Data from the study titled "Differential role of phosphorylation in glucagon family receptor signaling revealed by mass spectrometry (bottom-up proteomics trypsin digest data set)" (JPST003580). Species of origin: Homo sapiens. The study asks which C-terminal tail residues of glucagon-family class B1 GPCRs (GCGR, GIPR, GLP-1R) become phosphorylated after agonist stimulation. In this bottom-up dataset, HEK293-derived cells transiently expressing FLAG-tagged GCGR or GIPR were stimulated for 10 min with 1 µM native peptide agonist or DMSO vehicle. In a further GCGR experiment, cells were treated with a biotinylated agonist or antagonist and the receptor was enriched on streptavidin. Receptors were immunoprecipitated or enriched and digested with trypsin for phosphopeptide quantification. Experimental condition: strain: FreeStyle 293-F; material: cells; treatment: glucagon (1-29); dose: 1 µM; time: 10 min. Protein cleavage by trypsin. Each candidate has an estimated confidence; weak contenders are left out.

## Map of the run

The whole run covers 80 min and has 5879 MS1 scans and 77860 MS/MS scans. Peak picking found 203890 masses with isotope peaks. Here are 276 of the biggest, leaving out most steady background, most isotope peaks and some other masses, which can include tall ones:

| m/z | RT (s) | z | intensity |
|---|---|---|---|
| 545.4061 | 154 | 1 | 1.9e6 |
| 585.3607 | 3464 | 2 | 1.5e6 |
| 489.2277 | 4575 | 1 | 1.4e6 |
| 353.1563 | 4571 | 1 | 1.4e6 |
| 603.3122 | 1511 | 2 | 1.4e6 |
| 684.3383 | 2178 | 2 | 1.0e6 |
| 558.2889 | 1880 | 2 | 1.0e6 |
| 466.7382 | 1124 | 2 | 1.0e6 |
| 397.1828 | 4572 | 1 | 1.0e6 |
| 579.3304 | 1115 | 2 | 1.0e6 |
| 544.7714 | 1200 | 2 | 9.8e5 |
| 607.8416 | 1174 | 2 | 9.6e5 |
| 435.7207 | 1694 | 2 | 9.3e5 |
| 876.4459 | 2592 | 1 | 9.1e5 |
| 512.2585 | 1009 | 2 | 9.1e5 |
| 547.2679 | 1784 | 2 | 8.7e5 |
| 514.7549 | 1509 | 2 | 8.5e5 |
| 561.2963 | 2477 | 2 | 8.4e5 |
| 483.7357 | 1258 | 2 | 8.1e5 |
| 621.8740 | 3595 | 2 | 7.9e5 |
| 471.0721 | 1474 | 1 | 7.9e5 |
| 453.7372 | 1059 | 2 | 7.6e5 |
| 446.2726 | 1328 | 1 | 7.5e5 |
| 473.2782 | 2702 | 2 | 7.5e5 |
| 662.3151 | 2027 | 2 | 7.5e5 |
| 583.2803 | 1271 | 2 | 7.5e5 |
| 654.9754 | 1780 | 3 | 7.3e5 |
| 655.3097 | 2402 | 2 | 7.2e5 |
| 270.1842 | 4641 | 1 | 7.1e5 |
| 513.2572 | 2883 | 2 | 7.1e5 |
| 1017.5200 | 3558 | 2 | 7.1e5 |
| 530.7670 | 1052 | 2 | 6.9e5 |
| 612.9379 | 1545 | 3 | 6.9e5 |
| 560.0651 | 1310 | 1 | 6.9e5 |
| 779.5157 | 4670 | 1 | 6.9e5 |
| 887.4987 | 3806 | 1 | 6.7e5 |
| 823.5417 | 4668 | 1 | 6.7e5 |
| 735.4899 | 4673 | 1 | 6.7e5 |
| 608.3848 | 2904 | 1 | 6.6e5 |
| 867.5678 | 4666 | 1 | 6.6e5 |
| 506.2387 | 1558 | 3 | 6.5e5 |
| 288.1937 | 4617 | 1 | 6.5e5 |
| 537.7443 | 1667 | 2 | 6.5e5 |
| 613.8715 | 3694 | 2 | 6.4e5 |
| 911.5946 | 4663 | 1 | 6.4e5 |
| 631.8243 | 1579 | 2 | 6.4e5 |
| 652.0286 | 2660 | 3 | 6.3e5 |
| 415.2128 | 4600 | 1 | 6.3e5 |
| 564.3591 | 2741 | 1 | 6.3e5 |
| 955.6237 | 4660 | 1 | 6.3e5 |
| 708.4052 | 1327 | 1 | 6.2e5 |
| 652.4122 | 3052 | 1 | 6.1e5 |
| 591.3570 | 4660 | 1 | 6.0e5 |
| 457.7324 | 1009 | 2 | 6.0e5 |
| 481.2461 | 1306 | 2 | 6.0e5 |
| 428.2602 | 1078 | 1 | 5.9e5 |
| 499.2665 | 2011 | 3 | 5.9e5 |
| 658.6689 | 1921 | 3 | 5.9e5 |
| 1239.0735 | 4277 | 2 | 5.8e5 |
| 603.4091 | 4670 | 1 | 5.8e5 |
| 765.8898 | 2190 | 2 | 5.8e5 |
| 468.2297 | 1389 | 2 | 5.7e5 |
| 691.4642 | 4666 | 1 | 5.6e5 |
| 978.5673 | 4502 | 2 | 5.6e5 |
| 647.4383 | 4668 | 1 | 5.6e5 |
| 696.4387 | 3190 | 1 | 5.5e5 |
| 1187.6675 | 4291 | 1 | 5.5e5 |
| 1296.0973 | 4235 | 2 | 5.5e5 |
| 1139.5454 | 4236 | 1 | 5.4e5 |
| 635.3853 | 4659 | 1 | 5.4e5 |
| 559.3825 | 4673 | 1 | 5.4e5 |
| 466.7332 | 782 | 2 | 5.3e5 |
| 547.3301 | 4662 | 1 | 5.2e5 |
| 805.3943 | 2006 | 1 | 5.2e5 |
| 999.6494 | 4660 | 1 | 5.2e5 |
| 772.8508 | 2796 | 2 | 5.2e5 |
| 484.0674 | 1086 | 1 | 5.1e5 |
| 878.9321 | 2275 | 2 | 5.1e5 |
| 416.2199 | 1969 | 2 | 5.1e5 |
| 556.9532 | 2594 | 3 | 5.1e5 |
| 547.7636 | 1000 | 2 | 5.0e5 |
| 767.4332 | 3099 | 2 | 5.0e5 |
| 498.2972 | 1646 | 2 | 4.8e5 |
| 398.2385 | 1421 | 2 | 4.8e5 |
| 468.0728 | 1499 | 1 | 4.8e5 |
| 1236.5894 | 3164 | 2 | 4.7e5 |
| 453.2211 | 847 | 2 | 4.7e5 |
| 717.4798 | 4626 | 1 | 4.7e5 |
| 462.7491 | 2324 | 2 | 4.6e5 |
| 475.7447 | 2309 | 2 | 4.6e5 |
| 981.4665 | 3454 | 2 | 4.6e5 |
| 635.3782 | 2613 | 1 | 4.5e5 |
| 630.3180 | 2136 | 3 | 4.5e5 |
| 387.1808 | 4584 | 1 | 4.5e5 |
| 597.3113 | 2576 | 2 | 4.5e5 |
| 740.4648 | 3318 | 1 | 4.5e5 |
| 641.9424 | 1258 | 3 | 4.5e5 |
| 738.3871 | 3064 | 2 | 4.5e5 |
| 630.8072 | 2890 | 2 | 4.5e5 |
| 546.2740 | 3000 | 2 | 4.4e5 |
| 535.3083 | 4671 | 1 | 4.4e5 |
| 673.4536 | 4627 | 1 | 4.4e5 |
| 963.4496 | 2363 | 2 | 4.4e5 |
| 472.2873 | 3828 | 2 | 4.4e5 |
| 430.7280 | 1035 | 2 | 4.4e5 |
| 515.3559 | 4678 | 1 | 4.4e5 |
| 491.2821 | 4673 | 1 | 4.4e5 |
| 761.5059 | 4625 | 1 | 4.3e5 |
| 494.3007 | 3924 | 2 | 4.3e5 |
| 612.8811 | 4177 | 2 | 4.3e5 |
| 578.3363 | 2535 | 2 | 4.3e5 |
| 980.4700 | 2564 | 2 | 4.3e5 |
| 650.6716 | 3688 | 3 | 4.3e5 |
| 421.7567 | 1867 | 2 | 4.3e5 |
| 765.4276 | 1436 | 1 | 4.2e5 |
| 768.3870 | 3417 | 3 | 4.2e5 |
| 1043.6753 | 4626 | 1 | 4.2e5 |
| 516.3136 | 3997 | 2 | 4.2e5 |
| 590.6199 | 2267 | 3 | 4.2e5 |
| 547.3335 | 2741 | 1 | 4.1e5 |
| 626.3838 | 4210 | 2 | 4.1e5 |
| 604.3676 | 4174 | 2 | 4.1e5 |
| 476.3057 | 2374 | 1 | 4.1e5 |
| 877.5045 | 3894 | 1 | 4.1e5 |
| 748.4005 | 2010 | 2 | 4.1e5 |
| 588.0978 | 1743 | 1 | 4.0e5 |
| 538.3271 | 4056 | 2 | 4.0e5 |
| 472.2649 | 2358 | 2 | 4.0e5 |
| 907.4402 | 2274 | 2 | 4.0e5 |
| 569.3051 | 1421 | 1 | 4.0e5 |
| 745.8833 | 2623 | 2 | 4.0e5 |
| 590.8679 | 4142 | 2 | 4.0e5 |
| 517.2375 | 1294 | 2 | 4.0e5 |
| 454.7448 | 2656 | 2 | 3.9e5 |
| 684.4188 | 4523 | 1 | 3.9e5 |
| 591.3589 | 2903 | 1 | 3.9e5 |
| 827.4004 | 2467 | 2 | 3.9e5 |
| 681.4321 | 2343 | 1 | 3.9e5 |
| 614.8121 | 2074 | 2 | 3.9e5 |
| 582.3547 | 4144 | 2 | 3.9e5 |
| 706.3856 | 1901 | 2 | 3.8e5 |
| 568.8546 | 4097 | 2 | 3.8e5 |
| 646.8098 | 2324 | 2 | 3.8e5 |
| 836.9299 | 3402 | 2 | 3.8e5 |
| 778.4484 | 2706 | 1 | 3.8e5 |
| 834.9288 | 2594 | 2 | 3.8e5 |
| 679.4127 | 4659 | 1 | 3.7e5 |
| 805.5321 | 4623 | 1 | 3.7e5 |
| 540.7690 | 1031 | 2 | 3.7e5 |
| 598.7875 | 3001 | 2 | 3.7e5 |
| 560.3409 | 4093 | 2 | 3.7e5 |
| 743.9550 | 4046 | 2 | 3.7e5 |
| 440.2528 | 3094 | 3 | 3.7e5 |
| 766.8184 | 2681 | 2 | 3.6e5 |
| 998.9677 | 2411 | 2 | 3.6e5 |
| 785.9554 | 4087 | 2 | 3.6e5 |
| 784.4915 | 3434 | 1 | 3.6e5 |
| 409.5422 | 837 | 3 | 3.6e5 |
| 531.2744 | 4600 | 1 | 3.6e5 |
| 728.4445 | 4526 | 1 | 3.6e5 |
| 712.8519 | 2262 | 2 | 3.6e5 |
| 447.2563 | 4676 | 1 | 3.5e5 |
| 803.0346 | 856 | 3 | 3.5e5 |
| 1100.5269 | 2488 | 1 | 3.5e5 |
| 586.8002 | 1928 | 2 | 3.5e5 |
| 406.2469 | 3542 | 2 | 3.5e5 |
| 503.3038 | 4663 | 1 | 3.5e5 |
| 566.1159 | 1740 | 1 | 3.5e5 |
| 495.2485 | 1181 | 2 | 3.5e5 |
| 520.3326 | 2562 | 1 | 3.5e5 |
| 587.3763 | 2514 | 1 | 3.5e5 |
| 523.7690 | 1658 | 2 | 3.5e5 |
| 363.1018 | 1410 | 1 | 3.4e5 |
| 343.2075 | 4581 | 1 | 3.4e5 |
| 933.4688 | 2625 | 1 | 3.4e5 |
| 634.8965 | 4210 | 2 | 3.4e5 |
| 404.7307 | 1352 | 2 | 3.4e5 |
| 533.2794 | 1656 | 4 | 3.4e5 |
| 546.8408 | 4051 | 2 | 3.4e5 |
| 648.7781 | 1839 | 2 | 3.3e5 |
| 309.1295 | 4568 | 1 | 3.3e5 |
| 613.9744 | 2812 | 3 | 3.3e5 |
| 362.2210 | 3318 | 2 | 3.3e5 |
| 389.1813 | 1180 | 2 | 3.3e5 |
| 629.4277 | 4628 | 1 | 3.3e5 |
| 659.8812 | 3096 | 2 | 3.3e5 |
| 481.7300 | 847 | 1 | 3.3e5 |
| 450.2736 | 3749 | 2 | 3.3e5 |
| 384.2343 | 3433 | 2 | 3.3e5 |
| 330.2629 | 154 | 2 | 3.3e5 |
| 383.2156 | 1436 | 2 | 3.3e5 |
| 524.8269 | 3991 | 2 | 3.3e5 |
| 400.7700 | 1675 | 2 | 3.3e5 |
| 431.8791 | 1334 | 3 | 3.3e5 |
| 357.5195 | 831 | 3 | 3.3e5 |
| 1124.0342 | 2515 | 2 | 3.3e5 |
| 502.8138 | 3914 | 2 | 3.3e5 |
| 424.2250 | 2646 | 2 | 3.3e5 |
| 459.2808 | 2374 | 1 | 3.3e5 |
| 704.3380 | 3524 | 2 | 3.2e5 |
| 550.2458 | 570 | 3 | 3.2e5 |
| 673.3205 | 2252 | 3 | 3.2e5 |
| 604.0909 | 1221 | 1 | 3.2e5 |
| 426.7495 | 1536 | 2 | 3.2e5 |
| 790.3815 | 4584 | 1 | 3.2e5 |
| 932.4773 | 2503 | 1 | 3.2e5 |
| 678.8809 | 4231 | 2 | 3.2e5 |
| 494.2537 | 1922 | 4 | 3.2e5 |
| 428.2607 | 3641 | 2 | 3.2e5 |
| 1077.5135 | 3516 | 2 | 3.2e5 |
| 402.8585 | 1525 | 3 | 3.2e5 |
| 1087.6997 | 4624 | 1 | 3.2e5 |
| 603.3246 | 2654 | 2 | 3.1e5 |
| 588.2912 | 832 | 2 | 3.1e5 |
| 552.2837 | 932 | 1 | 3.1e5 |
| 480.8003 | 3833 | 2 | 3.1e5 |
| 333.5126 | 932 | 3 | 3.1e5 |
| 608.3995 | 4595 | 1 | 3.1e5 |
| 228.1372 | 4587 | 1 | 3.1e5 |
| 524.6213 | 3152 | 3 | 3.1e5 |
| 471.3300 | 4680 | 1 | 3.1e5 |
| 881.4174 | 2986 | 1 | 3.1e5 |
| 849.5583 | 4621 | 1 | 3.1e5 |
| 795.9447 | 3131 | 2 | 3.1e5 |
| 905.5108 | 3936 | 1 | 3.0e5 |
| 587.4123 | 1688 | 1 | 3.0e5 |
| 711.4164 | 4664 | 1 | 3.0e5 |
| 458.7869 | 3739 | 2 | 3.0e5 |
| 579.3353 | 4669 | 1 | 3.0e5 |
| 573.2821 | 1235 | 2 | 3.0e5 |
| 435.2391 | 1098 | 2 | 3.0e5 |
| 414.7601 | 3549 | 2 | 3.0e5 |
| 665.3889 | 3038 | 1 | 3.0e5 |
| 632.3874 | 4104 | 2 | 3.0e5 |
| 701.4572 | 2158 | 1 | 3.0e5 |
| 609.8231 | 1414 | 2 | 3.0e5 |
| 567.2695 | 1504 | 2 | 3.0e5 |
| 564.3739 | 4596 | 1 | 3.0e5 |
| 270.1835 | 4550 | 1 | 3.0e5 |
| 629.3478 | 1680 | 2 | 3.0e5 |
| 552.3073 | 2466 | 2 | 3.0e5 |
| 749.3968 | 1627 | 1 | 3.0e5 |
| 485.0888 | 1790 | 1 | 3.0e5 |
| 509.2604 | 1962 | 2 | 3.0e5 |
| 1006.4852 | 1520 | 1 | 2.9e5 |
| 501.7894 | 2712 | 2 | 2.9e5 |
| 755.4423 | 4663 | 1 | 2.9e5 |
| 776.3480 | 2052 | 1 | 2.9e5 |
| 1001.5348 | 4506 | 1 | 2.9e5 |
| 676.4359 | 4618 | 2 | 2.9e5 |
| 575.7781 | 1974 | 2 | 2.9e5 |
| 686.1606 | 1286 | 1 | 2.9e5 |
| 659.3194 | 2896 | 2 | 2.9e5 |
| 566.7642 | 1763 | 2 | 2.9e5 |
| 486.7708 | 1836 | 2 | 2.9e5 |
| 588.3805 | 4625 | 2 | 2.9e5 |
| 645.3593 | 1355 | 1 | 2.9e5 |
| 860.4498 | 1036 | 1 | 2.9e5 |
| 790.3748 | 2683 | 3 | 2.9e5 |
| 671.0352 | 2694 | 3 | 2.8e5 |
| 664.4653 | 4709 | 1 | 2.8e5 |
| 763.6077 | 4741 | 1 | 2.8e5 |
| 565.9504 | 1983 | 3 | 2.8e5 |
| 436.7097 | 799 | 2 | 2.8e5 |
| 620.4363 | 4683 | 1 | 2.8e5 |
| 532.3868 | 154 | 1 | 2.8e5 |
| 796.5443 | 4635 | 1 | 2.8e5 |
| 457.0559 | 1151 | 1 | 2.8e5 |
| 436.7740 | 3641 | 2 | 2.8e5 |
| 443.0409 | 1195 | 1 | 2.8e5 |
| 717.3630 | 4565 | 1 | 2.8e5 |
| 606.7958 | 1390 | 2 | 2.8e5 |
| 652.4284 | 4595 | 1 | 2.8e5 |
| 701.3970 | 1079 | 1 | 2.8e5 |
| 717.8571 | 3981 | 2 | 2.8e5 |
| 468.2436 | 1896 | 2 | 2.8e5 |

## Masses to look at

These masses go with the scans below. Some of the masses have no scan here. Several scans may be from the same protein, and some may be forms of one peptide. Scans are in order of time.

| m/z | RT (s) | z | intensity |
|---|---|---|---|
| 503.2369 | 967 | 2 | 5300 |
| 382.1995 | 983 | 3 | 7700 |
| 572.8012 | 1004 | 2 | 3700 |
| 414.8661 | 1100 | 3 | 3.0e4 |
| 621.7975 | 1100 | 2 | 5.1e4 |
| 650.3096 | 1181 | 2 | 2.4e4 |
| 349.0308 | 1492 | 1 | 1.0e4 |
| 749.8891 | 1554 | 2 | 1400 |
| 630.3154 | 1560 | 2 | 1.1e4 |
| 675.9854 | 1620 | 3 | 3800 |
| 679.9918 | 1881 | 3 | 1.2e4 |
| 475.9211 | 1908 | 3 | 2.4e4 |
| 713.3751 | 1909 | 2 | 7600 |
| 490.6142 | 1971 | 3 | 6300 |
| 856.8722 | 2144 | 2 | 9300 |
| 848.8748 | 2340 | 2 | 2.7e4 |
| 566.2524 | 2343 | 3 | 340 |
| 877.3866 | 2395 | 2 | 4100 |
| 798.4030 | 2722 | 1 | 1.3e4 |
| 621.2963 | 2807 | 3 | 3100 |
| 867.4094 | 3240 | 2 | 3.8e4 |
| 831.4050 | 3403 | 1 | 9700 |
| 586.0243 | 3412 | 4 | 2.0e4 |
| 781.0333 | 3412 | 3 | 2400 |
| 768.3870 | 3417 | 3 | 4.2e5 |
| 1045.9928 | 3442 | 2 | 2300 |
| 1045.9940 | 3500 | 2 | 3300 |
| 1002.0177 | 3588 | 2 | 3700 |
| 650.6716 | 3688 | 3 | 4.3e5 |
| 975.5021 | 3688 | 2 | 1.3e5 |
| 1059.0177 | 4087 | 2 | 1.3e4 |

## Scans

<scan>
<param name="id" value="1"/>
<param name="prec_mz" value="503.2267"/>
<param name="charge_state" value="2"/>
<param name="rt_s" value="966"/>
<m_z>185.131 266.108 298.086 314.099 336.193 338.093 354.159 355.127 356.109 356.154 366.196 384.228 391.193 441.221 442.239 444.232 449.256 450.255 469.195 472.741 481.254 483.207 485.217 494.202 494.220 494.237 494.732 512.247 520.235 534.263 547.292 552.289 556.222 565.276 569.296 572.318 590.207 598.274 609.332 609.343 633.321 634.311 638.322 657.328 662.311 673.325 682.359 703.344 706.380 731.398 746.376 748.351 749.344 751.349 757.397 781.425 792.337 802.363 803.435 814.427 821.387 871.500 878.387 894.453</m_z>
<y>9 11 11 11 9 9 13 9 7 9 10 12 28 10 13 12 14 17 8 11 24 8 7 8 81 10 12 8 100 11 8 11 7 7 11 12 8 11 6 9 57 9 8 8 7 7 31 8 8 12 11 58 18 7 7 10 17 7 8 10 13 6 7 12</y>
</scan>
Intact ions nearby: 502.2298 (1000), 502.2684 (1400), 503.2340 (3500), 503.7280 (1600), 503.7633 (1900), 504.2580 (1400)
Peptide: QEDLESER
Probability: 99%
From: Myosin-9 (MYH9, P35579) (or a close relative)
Peak assignments: 520.235 y4; 494.220 prec-H2O^2; 748.351 y6; 633.321 y5; 391.193 y3; 355.127 b3-H2O; 469.195 b4-NH3; 356.109 b3-NH3

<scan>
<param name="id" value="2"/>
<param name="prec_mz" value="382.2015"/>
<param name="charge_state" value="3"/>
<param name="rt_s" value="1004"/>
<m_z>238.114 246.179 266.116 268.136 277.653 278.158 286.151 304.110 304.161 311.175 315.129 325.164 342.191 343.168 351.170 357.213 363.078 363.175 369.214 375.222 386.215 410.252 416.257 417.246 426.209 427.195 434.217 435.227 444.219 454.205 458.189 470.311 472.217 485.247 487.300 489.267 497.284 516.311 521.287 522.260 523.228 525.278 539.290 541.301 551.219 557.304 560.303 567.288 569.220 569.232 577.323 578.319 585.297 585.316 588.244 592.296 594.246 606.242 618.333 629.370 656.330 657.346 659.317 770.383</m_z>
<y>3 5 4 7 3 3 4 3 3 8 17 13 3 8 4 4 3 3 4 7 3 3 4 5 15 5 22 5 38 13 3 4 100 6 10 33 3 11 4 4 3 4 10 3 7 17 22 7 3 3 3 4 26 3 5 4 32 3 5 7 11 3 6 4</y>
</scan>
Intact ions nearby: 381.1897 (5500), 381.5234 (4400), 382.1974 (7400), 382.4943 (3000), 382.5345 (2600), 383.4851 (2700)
Peptide: ERGELANEVK
Probability: 99%
From: Myosin-9 (MYH9, P35579)
Peak assignments: 472.217 b4; 444.219 a4; 489.267 y4; 585.297 b5; 560.303 y5; 315.129 internal-ANE; 557.304 a5; 325.164 b3-H2O; 454.205 b4-H2O; 656.330 b6; 343.168 b3; 567.288 b5-H2O; 375.222 y3; 268.136 b2-H2O; 246.179 y2; 286.151 b2; 357.213 y3-H2O; 770.383 b7

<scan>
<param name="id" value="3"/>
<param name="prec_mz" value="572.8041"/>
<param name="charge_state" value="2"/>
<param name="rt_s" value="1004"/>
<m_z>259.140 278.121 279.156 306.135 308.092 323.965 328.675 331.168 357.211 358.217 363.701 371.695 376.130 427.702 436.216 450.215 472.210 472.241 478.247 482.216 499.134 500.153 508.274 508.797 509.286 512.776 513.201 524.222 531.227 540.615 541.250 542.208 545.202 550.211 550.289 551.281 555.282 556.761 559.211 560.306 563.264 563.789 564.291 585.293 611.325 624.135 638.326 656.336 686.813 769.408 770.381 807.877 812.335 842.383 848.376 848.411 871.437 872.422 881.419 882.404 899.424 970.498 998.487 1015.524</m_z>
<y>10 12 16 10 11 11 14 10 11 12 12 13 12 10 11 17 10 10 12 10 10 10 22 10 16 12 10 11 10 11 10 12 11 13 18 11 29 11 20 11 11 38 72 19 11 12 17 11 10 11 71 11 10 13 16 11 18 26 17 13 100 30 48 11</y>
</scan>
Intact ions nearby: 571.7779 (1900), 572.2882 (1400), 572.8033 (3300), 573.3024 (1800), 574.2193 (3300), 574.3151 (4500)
The same neutral mass as scan 2, at another charge and at about the same time. Shared peaks include scan 2's b4, b5, b6, b7 and y5.
Peptide: ERGELANEVK
Probability: 99%
From: Myosin-9 (MYH9, P35579)
Peak assignments: 899.424 b8; 564.291 prec-NH3^2; 770.381 b7; 998.487 b9; 563.789 prec-H2O^2; 970.498 a9; 508.274 y9^2; 585.293 b5; 881.419 b8-H2O; 450.215 b8^2; 638.326 b6-H2O; 328.675 b6^2; 882.404 b8-NH3; 357.211 y3-H2O; 560.306 y5; 656.336 b6; 472.241 y4-NH3; 472.210 b4

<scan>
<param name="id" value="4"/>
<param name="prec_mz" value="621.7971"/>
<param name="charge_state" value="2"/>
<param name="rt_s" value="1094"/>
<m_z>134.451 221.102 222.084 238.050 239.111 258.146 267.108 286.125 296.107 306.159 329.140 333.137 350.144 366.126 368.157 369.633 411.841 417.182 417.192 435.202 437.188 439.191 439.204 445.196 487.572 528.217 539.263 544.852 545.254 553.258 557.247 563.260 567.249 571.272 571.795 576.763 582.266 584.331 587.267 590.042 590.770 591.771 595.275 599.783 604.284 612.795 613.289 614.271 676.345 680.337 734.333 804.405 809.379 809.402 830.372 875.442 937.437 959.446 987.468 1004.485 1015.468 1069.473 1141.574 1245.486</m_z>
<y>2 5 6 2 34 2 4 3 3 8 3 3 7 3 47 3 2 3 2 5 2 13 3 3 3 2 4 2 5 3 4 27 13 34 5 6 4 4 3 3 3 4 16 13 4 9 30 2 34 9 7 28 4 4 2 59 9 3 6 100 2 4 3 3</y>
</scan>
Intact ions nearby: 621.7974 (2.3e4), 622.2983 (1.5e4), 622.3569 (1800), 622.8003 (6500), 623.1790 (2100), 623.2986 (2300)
Peptide: THEAQIQEMR
Probability: 99%
From: Myosin-9 (MYH9, P35579)
Peak assignments: 1004.485 y8; 875.442 y7; 368.157 b3; 571.272 y9^2; 239.111 b2; 676.345 y5; 613.289 prec-NH3^2; 804.405 y6; 563.260 y4; 439.191 b4; 567.249 b5; 680.337 b6; 612.795 prec-H2O^2; 937.437 b8; 306.159 y2; 350.144 b3-H2O; 987.468 y8-NH3; 545.254 y4-H2O; 435.202 y3; 221.102 b2-H2O; 267.108 internal-HE; 417.192 y3-H2O

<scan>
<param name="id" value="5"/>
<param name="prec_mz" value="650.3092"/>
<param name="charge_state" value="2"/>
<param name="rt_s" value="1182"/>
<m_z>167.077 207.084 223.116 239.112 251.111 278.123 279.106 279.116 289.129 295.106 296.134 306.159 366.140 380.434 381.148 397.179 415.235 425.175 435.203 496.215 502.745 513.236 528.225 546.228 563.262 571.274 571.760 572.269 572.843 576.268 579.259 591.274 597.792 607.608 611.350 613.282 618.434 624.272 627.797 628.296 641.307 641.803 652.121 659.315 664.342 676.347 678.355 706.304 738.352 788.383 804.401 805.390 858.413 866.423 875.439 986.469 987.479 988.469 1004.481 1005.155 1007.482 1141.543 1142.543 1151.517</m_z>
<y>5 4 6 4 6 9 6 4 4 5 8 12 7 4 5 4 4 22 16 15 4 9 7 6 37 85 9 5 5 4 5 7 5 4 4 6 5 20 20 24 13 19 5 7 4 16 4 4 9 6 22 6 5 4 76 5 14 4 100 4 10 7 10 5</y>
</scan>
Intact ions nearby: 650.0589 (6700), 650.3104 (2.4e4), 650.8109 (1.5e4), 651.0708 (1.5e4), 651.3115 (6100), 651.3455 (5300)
Compared with scan 4, this peptide measures about 57.02 Da heavier. Shared peaks include that scan's y2, y3, y4, y5, y6, y7, y8 and y9^2. Shifted by that mass: scan 4's b2 to 296.134, b3 to 425.175, b4 to 496.215, b5 to 624.272.
Peptide: [Carbamidomethyl]-THEAQIQEMR
Probability: 90%
From: Myosin-9 (MYH9, P35579)
Peak assignments: 1004.481 y8; 571.274 y9^2; 875.439 y7; 563.262 y4; 804.401 y6; 425.175 b3; 624.272 b5; 641.803 prec-NH3^2; 435.203 y3; 676.347 y5; 496.215 b4; 641.307 prec-H2O^2; 306.159 y2; 1142.543 y9 M+1; 278.123 b2-H2O; 296.134 b2; 1141.543 y9; 659.315 y5-NH3; 546.228 y4-NH3; 986.469 y8-H2O; 858.413 y7-NH3; 502.745 y8^2; 289.129 y2-NH3; 397.179 a3

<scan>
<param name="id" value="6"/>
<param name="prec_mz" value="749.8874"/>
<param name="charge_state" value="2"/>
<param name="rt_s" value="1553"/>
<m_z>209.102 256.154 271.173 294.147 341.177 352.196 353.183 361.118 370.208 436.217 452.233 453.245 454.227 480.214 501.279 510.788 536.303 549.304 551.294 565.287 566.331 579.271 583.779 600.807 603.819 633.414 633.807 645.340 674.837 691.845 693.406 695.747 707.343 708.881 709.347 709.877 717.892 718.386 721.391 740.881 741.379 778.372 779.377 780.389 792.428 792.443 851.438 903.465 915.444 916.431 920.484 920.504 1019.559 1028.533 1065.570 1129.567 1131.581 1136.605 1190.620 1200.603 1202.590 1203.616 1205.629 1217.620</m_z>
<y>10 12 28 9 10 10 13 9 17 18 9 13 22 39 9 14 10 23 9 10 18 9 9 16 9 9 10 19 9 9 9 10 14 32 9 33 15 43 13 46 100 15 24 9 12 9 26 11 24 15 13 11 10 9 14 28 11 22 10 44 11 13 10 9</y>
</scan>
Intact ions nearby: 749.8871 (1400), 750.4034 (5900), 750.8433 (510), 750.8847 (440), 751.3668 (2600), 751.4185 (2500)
Peptide: [Carbamidomethyl]-QIATLHAQVADM[Oxidation]K
Probability: 60%
From: Myosin-9 (MYH9, P35579), if the peptide is right
Peak assignments: 741.379 prec-NH3^2; 740.881 prec-H2O^2; 1200.603 y11; 480.214 y4; 271.173 a2; 1129.567 y10; 851.438 y8-CH4SO; 915.444 y8; 454.227 b4-NH3; 1136.605 y11-CH4SO; 566.331 b5-H2O; 370.208 b3; 600.807 y11^2; 778.372 y7; 717.892 prec-CH4SO^2; 707.343 y6; 1065.570 y10-CH4SO; 721.391 b6; 453.245 b4-H2O; 353.183 b3-NH3; 920.504 b8; 903.465 b8-NH3; 1205.629 b11; 352.196 b3-H2O; 1019.559 b9; 209.102 internal-HA; 565.287 y10^2; 501.279 b9-H2O^2; 1028.533 y9; 693.406 a6; 792.443 b7; 294.147 y2; 452.233 b8-NH3^2; 579.271 y5

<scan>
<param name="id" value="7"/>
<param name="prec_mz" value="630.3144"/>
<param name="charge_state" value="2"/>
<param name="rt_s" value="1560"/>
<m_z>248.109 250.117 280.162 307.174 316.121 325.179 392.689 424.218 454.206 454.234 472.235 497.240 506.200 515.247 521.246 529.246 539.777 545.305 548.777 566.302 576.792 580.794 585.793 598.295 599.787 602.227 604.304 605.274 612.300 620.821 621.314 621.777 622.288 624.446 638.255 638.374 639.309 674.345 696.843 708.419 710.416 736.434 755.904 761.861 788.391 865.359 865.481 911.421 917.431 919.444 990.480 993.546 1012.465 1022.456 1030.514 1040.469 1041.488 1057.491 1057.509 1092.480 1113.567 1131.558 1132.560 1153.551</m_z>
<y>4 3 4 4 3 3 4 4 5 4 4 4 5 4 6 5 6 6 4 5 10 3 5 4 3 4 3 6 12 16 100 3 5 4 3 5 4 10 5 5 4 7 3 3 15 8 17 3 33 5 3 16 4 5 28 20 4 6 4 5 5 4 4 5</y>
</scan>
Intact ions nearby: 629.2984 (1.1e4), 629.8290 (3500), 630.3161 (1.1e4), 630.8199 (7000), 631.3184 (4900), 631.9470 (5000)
Peptide: QTLENERGELA
Probability: 99%
From: Myosin-9 (MYH9, P35579)
Peak assignments: 621.314 prec-H2O^2; 917.431 y8; 1030.514 y9; 1040.469 b9-NH3; 788.391 y7; 674.345 y6; 576.792 b10-H2O^2; 1057.491 b9; 545.305 y5; 585.793 b10^2; 1153.551 b10-NH3; 529.246 b9^2; 1113.567 y10-H2O; 1132.560 y10 M+1; 472.235 b4; 1131.558 y10; 454.234 b4-H2O; 911.421 b8-NH3

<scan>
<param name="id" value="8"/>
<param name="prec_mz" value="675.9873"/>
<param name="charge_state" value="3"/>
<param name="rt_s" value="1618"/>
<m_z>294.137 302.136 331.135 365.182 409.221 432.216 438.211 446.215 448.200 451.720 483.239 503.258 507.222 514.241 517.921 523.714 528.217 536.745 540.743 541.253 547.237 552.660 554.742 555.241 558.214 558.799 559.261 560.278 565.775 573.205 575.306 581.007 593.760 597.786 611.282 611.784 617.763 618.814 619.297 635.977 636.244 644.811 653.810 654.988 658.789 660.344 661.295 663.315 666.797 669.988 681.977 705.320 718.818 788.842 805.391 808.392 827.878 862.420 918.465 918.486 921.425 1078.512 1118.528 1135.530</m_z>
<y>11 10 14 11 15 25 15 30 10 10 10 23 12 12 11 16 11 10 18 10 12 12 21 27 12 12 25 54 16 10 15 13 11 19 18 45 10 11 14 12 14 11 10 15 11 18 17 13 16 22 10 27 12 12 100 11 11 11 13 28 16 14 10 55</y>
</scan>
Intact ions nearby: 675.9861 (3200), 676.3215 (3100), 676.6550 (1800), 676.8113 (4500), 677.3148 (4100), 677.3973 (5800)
Peptide: [Carbamidomethyl]-KKM[Oxidation]EDSVGC[Carbamidomethyl]LETAEEVK
Probability: 20%
Close rivals: KKM[Oxidation]E[Carbamidomethyl]DSVGC[Carbamidomethyl]LETAEEVK (10%); KKM[Oxidation]ED[Carbamidomethyl]SVGC[Carbamidomethyl]LETAEEVK (5%)
The fragments leave the site open.
From: Myosin-9 (MYH9, P35579), if the peptide is right
Peak assignments (first sequence): 805.391 y7; 1135.530 y10; 446.215 b7^2; 918.486 y8; 555.241 b9^2 M+1; 705.320 b5; 559.261 y10-H2O^2; 669.988 prec-H2O^3; 554.742 b9^2; 611.282 b10^2; 666.797 b11-H2O^2; 575.306 y5; 1078.512 y9; 718.818 y13^2; 302.136 internal-DSV

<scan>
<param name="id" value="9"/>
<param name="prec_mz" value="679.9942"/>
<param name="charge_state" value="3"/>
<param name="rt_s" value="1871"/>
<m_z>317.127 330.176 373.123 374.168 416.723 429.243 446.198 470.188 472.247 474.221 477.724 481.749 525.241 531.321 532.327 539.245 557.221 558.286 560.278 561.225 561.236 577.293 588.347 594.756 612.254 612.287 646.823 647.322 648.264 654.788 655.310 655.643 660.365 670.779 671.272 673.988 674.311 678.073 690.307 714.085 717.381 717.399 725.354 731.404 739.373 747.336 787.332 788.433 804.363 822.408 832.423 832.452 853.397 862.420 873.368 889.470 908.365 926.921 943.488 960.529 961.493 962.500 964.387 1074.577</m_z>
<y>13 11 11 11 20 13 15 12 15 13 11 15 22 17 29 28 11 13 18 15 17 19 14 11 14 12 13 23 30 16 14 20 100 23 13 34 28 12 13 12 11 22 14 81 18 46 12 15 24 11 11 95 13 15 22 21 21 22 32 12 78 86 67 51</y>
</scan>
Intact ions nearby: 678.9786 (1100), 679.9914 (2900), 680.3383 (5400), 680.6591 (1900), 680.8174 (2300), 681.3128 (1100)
Peptide: [Carbamidomethyl]-KMEDSVGC[Carbamidomethyl]LETAEEVKR
Probability: 85%
From: Myosin-9 (MYH9, P35579)
Peak assignments: 660.365 y5; 832.452 y7; 962.500 y8 M+1; 731.404 y6; 961.493 y8; 964.387 b8; 1074.577 y9; 747.336 b6; 673.988 prec-H2O^3; 943.488 y8-H2O; 648.264 b5; 539.245 b9^2; 674.311 prec-NH3^3; 804.363 b7; 926.921 y16^2; 416.723 y7^2; 739.373 y13^2; 561.236 b4; 531.321 y4; 472.247 y8-H2O^2; 446.198 b3; 317.127 internal-VGC[Carbamidomethyl]; 787.332 b7-NH3; 374.168 b6^2; 594.756 b10-H2O^2

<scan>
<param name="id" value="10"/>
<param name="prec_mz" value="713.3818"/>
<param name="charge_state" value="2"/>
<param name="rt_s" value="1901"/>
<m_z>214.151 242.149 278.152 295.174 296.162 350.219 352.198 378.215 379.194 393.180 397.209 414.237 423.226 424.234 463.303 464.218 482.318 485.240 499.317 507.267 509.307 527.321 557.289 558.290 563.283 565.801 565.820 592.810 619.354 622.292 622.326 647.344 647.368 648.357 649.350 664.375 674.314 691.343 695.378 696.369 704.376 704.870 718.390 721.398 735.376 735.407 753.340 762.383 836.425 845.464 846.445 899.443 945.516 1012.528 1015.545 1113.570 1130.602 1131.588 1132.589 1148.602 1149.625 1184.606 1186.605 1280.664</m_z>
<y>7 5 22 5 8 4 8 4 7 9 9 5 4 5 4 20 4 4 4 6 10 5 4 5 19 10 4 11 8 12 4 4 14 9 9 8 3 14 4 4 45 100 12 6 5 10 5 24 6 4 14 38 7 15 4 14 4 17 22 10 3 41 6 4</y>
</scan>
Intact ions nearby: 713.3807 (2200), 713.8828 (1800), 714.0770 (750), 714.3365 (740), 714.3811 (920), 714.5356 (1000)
Peptide: QIATLHAQVADMK
Probability: 99%
From: Myosin-9 (MYH9, P35579)
Peak assignments: 704.870 prec-NH3^2; 704.376 prec-H2O^2; 1184.606 y11; 899.443 y8; 762.383 y7; 278.152 y2; 1132.589 b11-NH3 M+1; 464.218 y4; 563.283 y5; 1131.588 b11-NH3; 1012.528 y9; 846.445 b8-NH3; 1113.570 y10; 691.343 y6; 718.390 b7-NH3; 592.810 y11^2; 565.801 b11-H2O^2; 1148.602 b11; 735.407 b7; 509.307 b5-H2O; 649.350 y12^2; 397.209 b4-NH3; 393.180 y3; 664.375 b6; 296.162 b3-NH3; 352.198 internal-TLH; 945.516 b9-NH3; 214.151 a2; 295.174 b3-H2O; 527.321 b5; 242.149 b2; 414.237 b4; 1130.602 b11-H2O; 845.464 b8-H2O; 557.289 y10^2; 647.344 b6-NH3; 1280.664 y12-NH3; 674.314 y6-NH3

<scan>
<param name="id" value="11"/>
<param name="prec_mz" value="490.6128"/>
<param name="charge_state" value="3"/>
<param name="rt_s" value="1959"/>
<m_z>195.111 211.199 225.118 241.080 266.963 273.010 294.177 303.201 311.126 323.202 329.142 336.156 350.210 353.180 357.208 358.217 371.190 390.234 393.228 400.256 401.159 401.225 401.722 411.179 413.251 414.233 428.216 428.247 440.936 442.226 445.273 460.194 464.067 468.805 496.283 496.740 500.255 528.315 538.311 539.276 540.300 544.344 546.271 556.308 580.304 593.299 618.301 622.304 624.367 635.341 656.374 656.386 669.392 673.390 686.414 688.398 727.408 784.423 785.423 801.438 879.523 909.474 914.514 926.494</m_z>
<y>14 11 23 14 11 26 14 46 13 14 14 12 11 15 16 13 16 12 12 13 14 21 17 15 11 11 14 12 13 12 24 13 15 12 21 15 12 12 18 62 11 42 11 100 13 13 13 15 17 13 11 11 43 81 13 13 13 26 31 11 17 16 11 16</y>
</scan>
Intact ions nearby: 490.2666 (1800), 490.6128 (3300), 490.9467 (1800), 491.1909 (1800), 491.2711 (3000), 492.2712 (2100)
Peptide: unassigned

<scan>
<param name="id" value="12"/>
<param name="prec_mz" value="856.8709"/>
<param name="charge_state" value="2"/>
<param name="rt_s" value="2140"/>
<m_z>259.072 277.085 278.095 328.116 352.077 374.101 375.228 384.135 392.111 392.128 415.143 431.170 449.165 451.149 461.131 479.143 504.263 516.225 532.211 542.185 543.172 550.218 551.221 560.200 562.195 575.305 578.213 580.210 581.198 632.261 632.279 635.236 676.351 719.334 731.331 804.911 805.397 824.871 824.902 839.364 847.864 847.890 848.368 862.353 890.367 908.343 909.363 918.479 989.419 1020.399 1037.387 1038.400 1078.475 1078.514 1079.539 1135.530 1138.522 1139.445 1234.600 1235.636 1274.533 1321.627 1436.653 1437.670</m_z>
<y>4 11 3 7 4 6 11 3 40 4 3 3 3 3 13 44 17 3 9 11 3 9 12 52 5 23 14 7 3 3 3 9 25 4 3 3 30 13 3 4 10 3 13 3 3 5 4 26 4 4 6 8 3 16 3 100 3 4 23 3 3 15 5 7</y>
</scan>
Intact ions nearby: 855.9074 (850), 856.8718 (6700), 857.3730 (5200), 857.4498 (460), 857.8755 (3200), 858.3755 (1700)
Peptide: M[Oxidation]EDSVGC[Carbamidomethyl]LETAEEVK
Probability: 99%
From: Myosin-9 (MYH9, P35579)
Peak assignments: 1135.530 y10; 560.200 b5-H2O; 479.143 b4; 392.111 b3; 805.397 y7; 918.479 y8; 676.351 y6; 575.305 y5; 1234.600 y11; 504.263 y4; 1078.514 y9; 1321.627 y12; 578.213 b5; 461.131 b4-H2O; 824.871 prec-CH4SO^2; 848.368 prec-NH3^2; 277.085 b2; 375.228 y3; 847.864 prec-H2O^2; 635.236 b6; 550.218 a5; 328.116 b3-CH4SO; 1037.387 b9; 374.101 b3-H2O; 1436.653 y13; 908.343 b8; 259.072 b2-H2O; 451.149 a4; 415.143 b4-CH4SO

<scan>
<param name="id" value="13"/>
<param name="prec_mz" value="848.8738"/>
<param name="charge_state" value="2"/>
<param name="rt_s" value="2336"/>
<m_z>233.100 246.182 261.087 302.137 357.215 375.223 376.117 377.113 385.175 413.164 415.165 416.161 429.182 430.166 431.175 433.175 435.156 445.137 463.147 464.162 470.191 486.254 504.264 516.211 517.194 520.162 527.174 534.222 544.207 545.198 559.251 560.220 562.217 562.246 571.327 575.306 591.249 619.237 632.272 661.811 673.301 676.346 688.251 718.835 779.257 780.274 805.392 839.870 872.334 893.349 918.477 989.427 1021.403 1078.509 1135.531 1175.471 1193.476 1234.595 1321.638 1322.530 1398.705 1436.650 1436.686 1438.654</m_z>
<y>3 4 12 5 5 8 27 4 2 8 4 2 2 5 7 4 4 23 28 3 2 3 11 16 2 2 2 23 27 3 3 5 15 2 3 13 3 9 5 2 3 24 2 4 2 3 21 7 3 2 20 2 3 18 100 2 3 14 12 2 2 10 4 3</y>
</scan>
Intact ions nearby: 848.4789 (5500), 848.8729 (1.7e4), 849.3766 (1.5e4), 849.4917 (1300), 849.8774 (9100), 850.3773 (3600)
Against scan 12, this peptide measures about 15.99 Da lighter. Shared peaks include that scan's y6, y7, y8, y9, y10, y11, y12 and y13. Shifted by that mass: that scan's b2 to 261.087, b3 to 376.117, b4 to 463.147, b5 to 562.217, b6 to 619.237.
Peptide: MEDSVGC[Carbamidomethyl]LETAEEVK
Probability: 99%
From: Myosin-9 (MYH9, P35579)
Peak assignments: 1135.531 y10; 463.147 b4; 376.117 b3; 544.207 b5-H2O; 676.346 y6; 534.222 a5; 445.137 b4-H2O; 805.392 y7; 918.477 y8; 1078.509 y9; 562.217 b5; 1234.595 y11; 575.306 y5; 1321.638 y12; 261.087 b2; 504.264 y4; 1436.650 y13; 619.237 b6; 375.223 y3; 431.175 internal-EDSV; 839.870 prec-H2O^2; 302.137 internal-DSV; 357.215 y3-H2O; 718.835 y13^2; 435.156 a4; 246.182 y2; 233.100 a2; 486.254 y4-H2O; 1021.403 b9; 1193.476 b11; 779.257 b7; 1175.471 b11-H2O; 1322.530 b12

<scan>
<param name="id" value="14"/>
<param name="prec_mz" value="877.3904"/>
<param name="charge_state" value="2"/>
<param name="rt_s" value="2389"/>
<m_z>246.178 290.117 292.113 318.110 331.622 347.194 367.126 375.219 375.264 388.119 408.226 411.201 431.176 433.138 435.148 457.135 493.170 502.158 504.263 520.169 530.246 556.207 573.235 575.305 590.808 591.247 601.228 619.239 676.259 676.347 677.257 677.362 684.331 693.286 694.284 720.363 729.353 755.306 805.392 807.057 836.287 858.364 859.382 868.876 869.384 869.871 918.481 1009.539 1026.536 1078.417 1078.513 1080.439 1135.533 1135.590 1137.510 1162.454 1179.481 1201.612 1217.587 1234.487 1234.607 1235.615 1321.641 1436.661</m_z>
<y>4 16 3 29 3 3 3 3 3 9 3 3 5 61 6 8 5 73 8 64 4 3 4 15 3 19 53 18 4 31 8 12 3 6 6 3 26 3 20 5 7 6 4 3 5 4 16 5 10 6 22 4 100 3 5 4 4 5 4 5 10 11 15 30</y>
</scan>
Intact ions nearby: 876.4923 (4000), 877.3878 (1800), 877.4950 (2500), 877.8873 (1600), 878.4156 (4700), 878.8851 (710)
Against scan 13, this peptide measures about 57.03 Da heavier. Shared peaks include scan 13's y6, y7, y8, y9, y10, y11, y12 and y13. Moved by the same mass: scan 13's b4 to 520.169, b5 to 619.239, b6 to 676.259, b7 to 836.287, b9 to 1078.417.
Peptide: [Carbamidomethyl]-MEDSVGC[Carbamidomethyl]LETAEEVK
Probability: 75%
From: Myosin-9 (MYH9, P35579), if the peptide is right
Peak assignments: 1135.533 y10; 502.158 b4-H2O; 520.169 b4; 433.138 b3; 601.228 b5-H2O; 676.347 y6; 1436.661 y13; 318.110 b2; 1078.513 y9; 805.392 y7; 591.247 a5; 619.239 b5; 290.117 a2; 918.481 y8; 575.305 y5; 1321.641 y12; 1235.615 y11 M+1; 1234.607 y11; 504.263 y4; 836.287 b7; 1078.417 b9; 431.176 internal-EDSV; 869.384 prec-NH3^2 M+1; 676.259 b6; 1217.587 y11-NH3; 246.178 y2; 1179.481 b10; 375.219 y3; 868.876 prec-NH3^2

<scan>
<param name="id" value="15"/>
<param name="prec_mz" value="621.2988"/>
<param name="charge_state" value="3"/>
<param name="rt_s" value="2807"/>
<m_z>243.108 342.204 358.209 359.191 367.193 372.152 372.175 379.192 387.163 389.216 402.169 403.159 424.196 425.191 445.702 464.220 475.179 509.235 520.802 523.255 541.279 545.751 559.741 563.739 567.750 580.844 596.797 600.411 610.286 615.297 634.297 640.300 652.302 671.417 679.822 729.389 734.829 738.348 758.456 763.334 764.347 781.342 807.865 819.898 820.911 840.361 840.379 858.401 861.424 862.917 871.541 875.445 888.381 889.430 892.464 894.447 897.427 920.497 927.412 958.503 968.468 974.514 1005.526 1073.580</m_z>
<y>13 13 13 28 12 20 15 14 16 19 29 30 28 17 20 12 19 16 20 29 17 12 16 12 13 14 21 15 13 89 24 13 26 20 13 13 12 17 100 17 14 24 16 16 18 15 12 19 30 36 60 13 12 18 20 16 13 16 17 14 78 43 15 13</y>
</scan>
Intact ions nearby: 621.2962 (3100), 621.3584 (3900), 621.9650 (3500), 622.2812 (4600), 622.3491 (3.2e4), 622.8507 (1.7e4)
Peptide: HSQAVEELAEQLEQTK and a sodium ion in place of a proton (+21.982 Da), position not fixed by the fragments
Probability: 90%
From: Myosin-9 (MYH9, P35579)
Peak assignments: 615.297 prec-H2O^3; 968.468 y8; 862.917 y15^2; 523.255 b5; 359.191 y3-NH3; 424.196 b4; 652.302 b6; 781.342 b7; 634.297 b6-H2O; 596.797 y10-H2O^2; 858.401 b15^2; 541.279 y9^2; 763.334 b7-H2O; 509.235 y4-H2O; 894.447 b8; 807.865 b14^2; 372.175 internal-EEL; 897.427 y7; 358.209 y3-H2O; 734.829 b13-H2O^2

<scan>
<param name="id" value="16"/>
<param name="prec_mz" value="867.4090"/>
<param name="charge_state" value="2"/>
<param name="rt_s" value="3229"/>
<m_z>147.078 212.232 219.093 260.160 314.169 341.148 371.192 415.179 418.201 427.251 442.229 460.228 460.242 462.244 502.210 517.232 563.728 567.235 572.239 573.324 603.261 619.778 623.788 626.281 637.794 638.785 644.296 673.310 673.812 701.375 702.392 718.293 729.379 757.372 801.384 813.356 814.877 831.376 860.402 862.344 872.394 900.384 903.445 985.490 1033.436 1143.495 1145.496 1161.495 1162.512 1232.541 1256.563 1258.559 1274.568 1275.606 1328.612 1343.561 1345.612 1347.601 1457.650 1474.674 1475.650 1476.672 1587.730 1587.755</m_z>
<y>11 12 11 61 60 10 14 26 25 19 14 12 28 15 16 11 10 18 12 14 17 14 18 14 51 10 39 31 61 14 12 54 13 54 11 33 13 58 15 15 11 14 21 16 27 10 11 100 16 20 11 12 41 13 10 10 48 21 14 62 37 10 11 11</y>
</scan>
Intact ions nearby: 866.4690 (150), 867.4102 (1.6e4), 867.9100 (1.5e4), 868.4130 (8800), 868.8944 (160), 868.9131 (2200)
Peptide: LEGDSTDLSDQIAELQ
Probability: 99%
From: Myosin-9 (MYH9, P35579)
Peak assignments: 1161.495 b11; 1474.674 b14; 260.160 y2; 314.169 internal-IAE; 831.376 b8; 718.293 b7; 1345.612 b13; 1274.568 b12; 813.356 b8-H2O; 460.242 y4; 1033.436 b10; 415.179 b4; 903.445 y8; 603.261 b6; 502.210 b5; 701.375 y6; 442.229 y4-H2O; 1457.650 b14-NH3; 371.192 y3-H2O; 573.324 y5; 900.384 b9-H2O; 1587.730 b15; 147.078 y1; 1256.563 b12-H2O; 1143.495 b11-H2O

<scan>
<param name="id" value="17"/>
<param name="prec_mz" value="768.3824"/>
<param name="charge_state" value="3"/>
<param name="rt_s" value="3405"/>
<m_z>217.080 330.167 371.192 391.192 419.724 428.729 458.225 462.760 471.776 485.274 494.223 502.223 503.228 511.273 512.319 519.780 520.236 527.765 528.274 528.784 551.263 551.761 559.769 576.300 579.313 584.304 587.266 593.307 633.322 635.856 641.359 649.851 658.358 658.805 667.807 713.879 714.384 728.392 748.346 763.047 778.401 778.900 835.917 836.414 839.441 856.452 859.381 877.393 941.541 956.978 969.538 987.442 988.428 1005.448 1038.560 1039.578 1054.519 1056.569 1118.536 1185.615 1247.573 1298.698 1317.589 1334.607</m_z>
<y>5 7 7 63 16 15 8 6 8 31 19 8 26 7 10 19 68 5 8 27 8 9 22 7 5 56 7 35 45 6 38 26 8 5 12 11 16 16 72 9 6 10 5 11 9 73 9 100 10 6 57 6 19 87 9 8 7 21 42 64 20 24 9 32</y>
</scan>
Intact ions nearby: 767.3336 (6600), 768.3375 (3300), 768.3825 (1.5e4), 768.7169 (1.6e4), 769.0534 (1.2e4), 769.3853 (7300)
Relative to scan 1, the neutral mass is about 1297.69 Da heavier. Recurring here: scan 1's y3, y4, y5 and y6.
Peptide: IRELESQISELQEDLESER
Probability: 99%
From: Myosin-9 (MYH9, P35579)
Peak assignments: 877.393 y7; 1005.448 y8; 856.452 b7; 748.346 y6; 520.236 y4; 1185.615 b10; 391.192 y3; 969.538 b8; 584.304 b10-H2O^2; 633.322 y5; 1118.536 y9; 641.359 b5; 593.307 b10^2; 1334.607 y11; 485.274 b8^2; 528.784 b9^2; 649.851 b11^2; 503.228 y8^2; 1298.698 b11; 559.769 y9^2; 1056.569 b9; 1247.573 y10; 988.428 y8-NH3; 519.780 b9-H2O^2; 494.223 y8-H2O^2; 714.384 b12^2 M+1; 419.724 b7-H2O^2; 728.392 b6; 428.729 b7^2; 667.807 y11^2; 713.879 b12^2; 836.414 b14^2 M+1; 941.541 a8; 778.900 b13^2 M+1; 512.319 b4; 859.381 y7-H2O; 1038.560 b9-H2O; 1317.589 y11-NH3; 528.274 internal-RELE; 502.223 y4-H2O; 458.225 internal-LESQ; 330.167 internal-LES; 371.192 internal-ELQ; 956.978 b16^2; 778.401 b13^2; 987.442 y8-H2O; 217.080 internal-ES; 835.917 b14^2; 658.805 y11-H2O^2

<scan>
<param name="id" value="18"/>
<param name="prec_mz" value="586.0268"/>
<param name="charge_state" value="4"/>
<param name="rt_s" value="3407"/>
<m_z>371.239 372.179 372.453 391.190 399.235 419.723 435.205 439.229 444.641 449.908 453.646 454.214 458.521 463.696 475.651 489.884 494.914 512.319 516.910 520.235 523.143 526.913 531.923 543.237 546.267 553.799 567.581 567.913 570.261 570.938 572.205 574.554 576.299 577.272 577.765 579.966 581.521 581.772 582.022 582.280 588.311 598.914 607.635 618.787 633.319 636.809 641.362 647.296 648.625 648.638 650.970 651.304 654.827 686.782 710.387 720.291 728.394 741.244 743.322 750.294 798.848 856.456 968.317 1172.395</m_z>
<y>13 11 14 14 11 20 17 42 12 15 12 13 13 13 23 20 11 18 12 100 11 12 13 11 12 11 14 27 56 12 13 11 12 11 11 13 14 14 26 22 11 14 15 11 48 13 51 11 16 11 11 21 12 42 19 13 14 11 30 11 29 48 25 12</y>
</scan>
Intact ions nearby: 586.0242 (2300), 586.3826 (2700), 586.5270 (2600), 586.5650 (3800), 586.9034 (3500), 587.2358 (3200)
Compared with scan 17, this peptide measures about 37.95 Da heavier. Shared peaks include scan 17's b4, b5, b6, b7, y3, y4 and y5. Moved by the same mass, divided by the ion's charge: that scan's y11^2 to 686.782.
Peptide: IRELESQISELQEDLESER with a calcium ion in place of two protons (+37.947 Da) (unlocalised)
Probability: 90%
From: Myosin-9 (MYH9, P35579)
Peak assignments: 520.235 y4; 641.362 b5; 856.456 b7; 633.319 y5; 686.782 y11^2; 743.322 y12^2; 582.022 prec-NH3^4 M+1; 419.723 b7-H2O^2; 710.387 b6-H2O; 512.319 b4; 391.190 y3; 581.772 prec-NH3^4; 728.394 b6; 581.521 prec-H2O^4; 371.239 a3; 372.179 internal-ELE; 399.235 b3

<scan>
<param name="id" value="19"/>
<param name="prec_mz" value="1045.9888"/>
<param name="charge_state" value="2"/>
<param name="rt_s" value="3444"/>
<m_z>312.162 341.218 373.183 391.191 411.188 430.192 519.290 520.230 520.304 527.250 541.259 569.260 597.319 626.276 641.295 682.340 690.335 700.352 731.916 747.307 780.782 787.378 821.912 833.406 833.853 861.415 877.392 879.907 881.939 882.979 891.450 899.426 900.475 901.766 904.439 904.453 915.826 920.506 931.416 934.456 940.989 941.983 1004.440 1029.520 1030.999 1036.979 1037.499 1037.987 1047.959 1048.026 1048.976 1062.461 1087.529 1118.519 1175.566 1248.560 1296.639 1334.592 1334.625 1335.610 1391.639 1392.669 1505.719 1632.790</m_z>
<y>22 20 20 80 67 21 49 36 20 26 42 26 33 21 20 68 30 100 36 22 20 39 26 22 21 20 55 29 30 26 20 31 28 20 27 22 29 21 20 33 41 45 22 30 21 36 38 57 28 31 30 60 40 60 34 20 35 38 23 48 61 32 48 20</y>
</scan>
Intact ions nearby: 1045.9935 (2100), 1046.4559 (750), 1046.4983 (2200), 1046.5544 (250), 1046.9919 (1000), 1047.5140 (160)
Peptide: no peptide assigned

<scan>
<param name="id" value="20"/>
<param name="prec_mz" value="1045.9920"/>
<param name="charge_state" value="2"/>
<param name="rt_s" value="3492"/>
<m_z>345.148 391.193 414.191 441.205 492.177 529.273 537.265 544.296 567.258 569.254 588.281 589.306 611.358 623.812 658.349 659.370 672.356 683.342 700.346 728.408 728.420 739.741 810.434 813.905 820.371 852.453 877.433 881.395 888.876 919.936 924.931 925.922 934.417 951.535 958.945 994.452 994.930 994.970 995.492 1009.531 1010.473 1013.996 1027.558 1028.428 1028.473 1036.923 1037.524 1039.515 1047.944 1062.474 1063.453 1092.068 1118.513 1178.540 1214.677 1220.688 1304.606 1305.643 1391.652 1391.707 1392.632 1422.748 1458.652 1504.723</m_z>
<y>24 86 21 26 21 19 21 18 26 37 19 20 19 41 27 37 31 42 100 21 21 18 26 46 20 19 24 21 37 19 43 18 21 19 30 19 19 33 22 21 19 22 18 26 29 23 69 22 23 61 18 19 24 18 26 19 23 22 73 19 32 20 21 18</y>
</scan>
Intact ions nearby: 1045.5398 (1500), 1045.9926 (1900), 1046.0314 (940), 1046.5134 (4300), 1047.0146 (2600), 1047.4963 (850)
Peptide: ELESQISELQE[Carbamidomethyl]DLESER
Probability: 30%
Close rivals: ELESQISELQEDLE[Carbamidomethyl]SER (25%); ELESQISELQED[Carbamidomethyl]LESER (20%)
The fragments leave the site open.
From: Myosin-9 (MYH9, P35579), if the peptide is right
Peak assignments (first sequence): 700.346 b6; 391.193 y3; 1391.652 y11; 1062.474 y8; 924.931 y15^2; 569.254 b5-H2O; 672.356 a6; 441.205 b4-H2O; 1304.606 y10; 934.417 y7; 1458.652 b12; 588.281 y9^2; 1504.723 y12

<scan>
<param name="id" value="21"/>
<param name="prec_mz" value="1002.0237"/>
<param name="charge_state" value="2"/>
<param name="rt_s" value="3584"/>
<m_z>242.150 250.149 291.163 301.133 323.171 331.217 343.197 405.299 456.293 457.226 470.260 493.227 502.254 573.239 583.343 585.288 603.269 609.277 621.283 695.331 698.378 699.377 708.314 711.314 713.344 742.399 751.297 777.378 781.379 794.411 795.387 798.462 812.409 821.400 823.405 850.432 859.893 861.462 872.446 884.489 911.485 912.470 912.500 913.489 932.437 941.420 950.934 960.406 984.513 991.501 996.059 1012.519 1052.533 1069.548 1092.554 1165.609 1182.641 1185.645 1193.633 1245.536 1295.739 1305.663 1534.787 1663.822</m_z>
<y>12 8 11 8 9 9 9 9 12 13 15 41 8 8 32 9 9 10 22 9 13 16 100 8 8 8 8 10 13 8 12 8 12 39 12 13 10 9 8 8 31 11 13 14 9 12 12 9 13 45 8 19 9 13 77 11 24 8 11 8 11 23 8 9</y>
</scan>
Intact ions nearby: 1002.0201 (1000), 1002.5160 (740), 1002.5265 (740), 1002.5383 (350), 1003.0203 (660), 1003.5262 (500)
Peptide: LQVELDNVTGLLSQSD[Carbamidomethyl]SK
Probability: 50%
Close rivals: LQVELDNVTGLLSQSDSK[Carbamidomethyl] (5%)
The fragments leave the site open.
From: Myosin-9 (MYH9, P35579), if the peptide is right
Peak assignments (first sequence): 708.314 y6; 1092.554 y10; 991.501 y9; 493.227 y4; 821.400 y7; 583.343 b5; 911.485 b8; 1182.641 b11; 1305.663 y12; 621.283 y5; 1012.519 b9; 470.260 b4; 1069.548 b10; 698.378 b6; 457.226 internal-VELD; 242.150 b2; 812.409 b7; 823.405 y15-NH3^2; 795.387 b7-NH3; 1295.739 b12; 1165.609 b11-NH3; 603.269 y5-H2O; 1052.533 b10-NH3; 794.411 b7-H2O; 872.446 y16-H2O^2

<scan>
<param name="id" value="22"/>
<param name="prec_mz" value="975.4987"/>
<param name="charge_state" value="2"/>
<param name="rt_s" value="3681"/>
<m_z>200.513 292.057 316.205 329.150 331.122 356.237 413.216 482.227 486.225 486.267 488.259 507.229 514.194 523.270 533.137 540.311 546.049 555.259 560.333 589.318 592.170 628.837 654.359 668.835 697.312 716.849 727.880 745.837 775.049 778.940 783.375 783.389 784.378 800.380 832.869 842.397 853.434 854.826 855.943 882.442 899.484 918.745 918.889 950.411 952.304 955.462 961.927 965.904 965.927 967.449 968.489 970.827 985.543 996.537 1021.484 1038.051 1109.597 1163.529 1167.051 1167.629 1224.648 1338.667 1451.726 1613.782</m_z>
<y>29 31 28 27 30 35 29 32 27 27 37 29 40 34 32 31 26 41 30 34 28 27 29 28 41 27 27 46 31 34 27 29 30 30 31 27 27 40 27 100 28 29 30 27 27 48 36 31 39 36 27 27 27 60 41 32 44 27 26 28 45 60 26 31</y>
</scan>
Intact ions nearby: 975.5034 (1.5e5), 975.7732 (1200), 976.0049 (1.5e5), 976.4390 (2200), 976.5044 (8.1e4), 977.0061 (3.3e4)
Peptide: LQQELDDLLVDLDHQR
Probability: 90%
From: Myosin-9 (MYH9, P35579)
Peak assignments: 882.442 y7; 1338.667 y11; 955.462 b8; 555.259 y4; 482.227 b4-NH3; 1167.629 b10; 783.375 y6; 842.397 b7; 1451.726 y12

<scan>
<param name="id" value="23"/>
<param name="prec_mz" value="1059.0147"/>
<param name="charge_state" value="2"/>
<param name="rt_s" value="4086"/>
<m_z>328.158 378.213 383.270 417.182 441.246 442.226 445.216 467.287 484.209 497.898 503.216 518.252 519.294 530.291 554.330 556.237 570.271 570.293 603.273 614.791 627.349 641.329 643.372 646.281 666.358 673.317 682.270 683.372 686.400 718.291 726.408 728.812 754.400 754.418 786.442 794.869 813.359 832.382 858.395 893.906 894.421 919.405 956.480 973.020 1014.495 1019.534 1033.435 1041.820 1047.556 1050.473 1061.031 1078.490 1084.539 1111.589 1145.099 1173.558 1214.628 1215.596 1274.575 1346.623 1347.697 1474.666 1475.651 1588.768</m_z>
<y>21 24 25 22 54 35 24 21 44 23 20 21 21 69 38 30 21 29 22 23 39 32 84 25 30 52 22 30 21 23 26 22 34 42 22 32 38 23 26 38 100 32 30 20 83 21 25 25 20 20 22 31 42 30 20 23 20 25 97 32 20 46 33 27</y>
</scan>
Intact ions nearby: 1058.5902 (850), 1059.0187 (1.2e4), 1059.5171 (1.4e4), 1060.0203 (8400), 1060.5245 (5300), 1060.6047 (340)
Compared with scan 16, this peptide measures about 383.21 Da heavier. The peaks in common include that scan's b6, b7, b10, b12 and b14. Moved by the same mass: that scan's y1 to 530.291 (y5 here), y2 to 643.372 (y6 here).
Peptide: LEGDSTDLSDQIAELQAQIA
Probability: 90%
From: Myosin-9 (MYH9, P35579)
Peak assignments: 1274.575 b12; 643.372 y6; 530.291 y5; 441.246 internal-LQAQ; 1474.666 b14; 484.209 b5-H2O; 754.418 y7-H2O; 813.359 b8-H2O; 1033.435 b10; 718.291 b7; 603.273 b6

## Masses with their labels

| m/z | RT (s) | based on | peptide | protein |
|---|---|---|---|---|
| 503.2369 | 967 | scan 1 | QEDLESER | MYH9 (or a close relative) |
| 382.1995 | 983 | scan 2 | ERGELANEVK | MYH9 |
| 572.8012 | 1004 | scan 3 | ERGELANEVK | MYH9 |
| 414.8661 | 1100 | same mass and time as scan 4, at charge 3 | THEAQIQEMR | MYH9 |
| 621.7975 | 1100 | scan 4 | THEAQIQEMR | MYH9 |
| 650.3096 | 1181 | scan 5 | [Carbamidomethyl]-THEAQIQEMR | MYH9 |
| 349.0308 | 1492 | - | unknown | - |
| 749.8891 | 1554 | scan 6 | [Carbamidomethyl]-QIATLHAQVADM[Oxidation]K (uncertain) | MYH9, if the peptide is right |
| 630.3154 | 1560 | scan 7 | QTLENERGELA | MYH9 |
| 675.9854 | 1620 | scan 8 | [Carbamidomethyl]-KKM[Oxidation]EDSVGC[Carbamidomethyl]LETAEEVK (only a guess) | MYH9, if the peptide is right |
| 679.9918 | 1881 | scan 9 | [Carbamidomethyl]-KMEDSVGC[Carbamidomethyl]LETAEEVKR | MYH9 |
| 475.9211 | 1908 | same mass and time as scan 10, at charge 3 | QIATLHAQVADMK | MYH9 |
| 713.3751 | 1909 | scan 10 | QIATLHAQVADMK | MYH9 |
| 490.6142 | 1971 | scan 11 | unknown | - |
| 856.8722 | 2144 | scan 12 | M[Oxidation]EDSVGC[Carbamidomethyl]LETAEEVK | MYH9 |
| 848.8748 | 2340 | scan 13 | MEDSVGC[Carbamidomethyl]LETAEEVK | MYH9 |
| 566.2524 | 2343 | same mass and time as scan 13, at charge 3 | MEDSVGC[Carbamidomethyl]LETAEEVK | MYH9 |
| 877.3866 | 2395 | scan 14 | [Carbamidomethyl]-MEDSVGC[Carbamidomethyl]LETAEEVK (uncertain) | MYH9, if the peptide is right |
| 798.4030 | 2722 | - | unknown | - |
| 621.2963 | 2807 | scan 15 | HSQAVEELAEQLEQTK and a sodium ion in place of a proton (+21.982 Da), position not fixed by the fragments | MYH9 |
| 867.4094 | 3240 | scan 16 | LEGDSTDLSDQIAELQ | MYH9 |
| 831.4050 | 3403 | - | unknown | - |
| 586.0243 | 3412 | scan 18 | IRELESQISELQEDLESER and a calcium ion in place of two protons (+37.947 Da), position not fixed by the fragments | MYH9 |
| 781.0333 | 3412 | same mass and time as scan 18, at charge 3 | IRELESQISELQEDLESER with a calcium ion in place of two protons (+37.947 Da) (unlocalised) | MYH9 |
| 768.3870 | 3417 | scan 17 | IRELESQISELQEDLESER | MYH9 |
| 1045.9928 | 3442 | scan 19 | unknown | - |
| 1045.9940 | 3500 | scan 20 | ELESQISELQE[Carbamidomethyl]DLESER (only a guess) | MYH9, if the peptide is right |
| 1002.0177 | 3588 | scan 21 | LQVELDNVTGLLSQSD[Carbamidomethyl]SK (uncertain) | MYH9, if the peptide is right |
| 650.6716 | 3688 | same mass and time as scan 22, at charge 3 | LQQELDDLLVDLDHQR | MYH9 |
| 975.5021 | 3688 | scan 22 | LQQELDDLLVDLDHQR | MYH9 |
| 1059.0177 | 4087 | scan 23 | LEGDSTDLSDQIAELQAQIA | MYH9 |

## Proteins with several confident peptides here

- Scans 1, 2, 3, 4, 5, 7, 9, 10, 12, 13, 15, 16, 17, 18, 22 and 23: 12 peptides of Myosin-9 (MYH9, P35579). These scans cover residues 1053-1072, 1106-1124, 1182-1191, 1194-1209, 1220-1234, 1358-1370, 1372-1388 and 1418-1433 of its 1960 residues. 1 of the peptides could also come from a close relative. Scans 6, 8, 14, 20 and 21 may belong here too.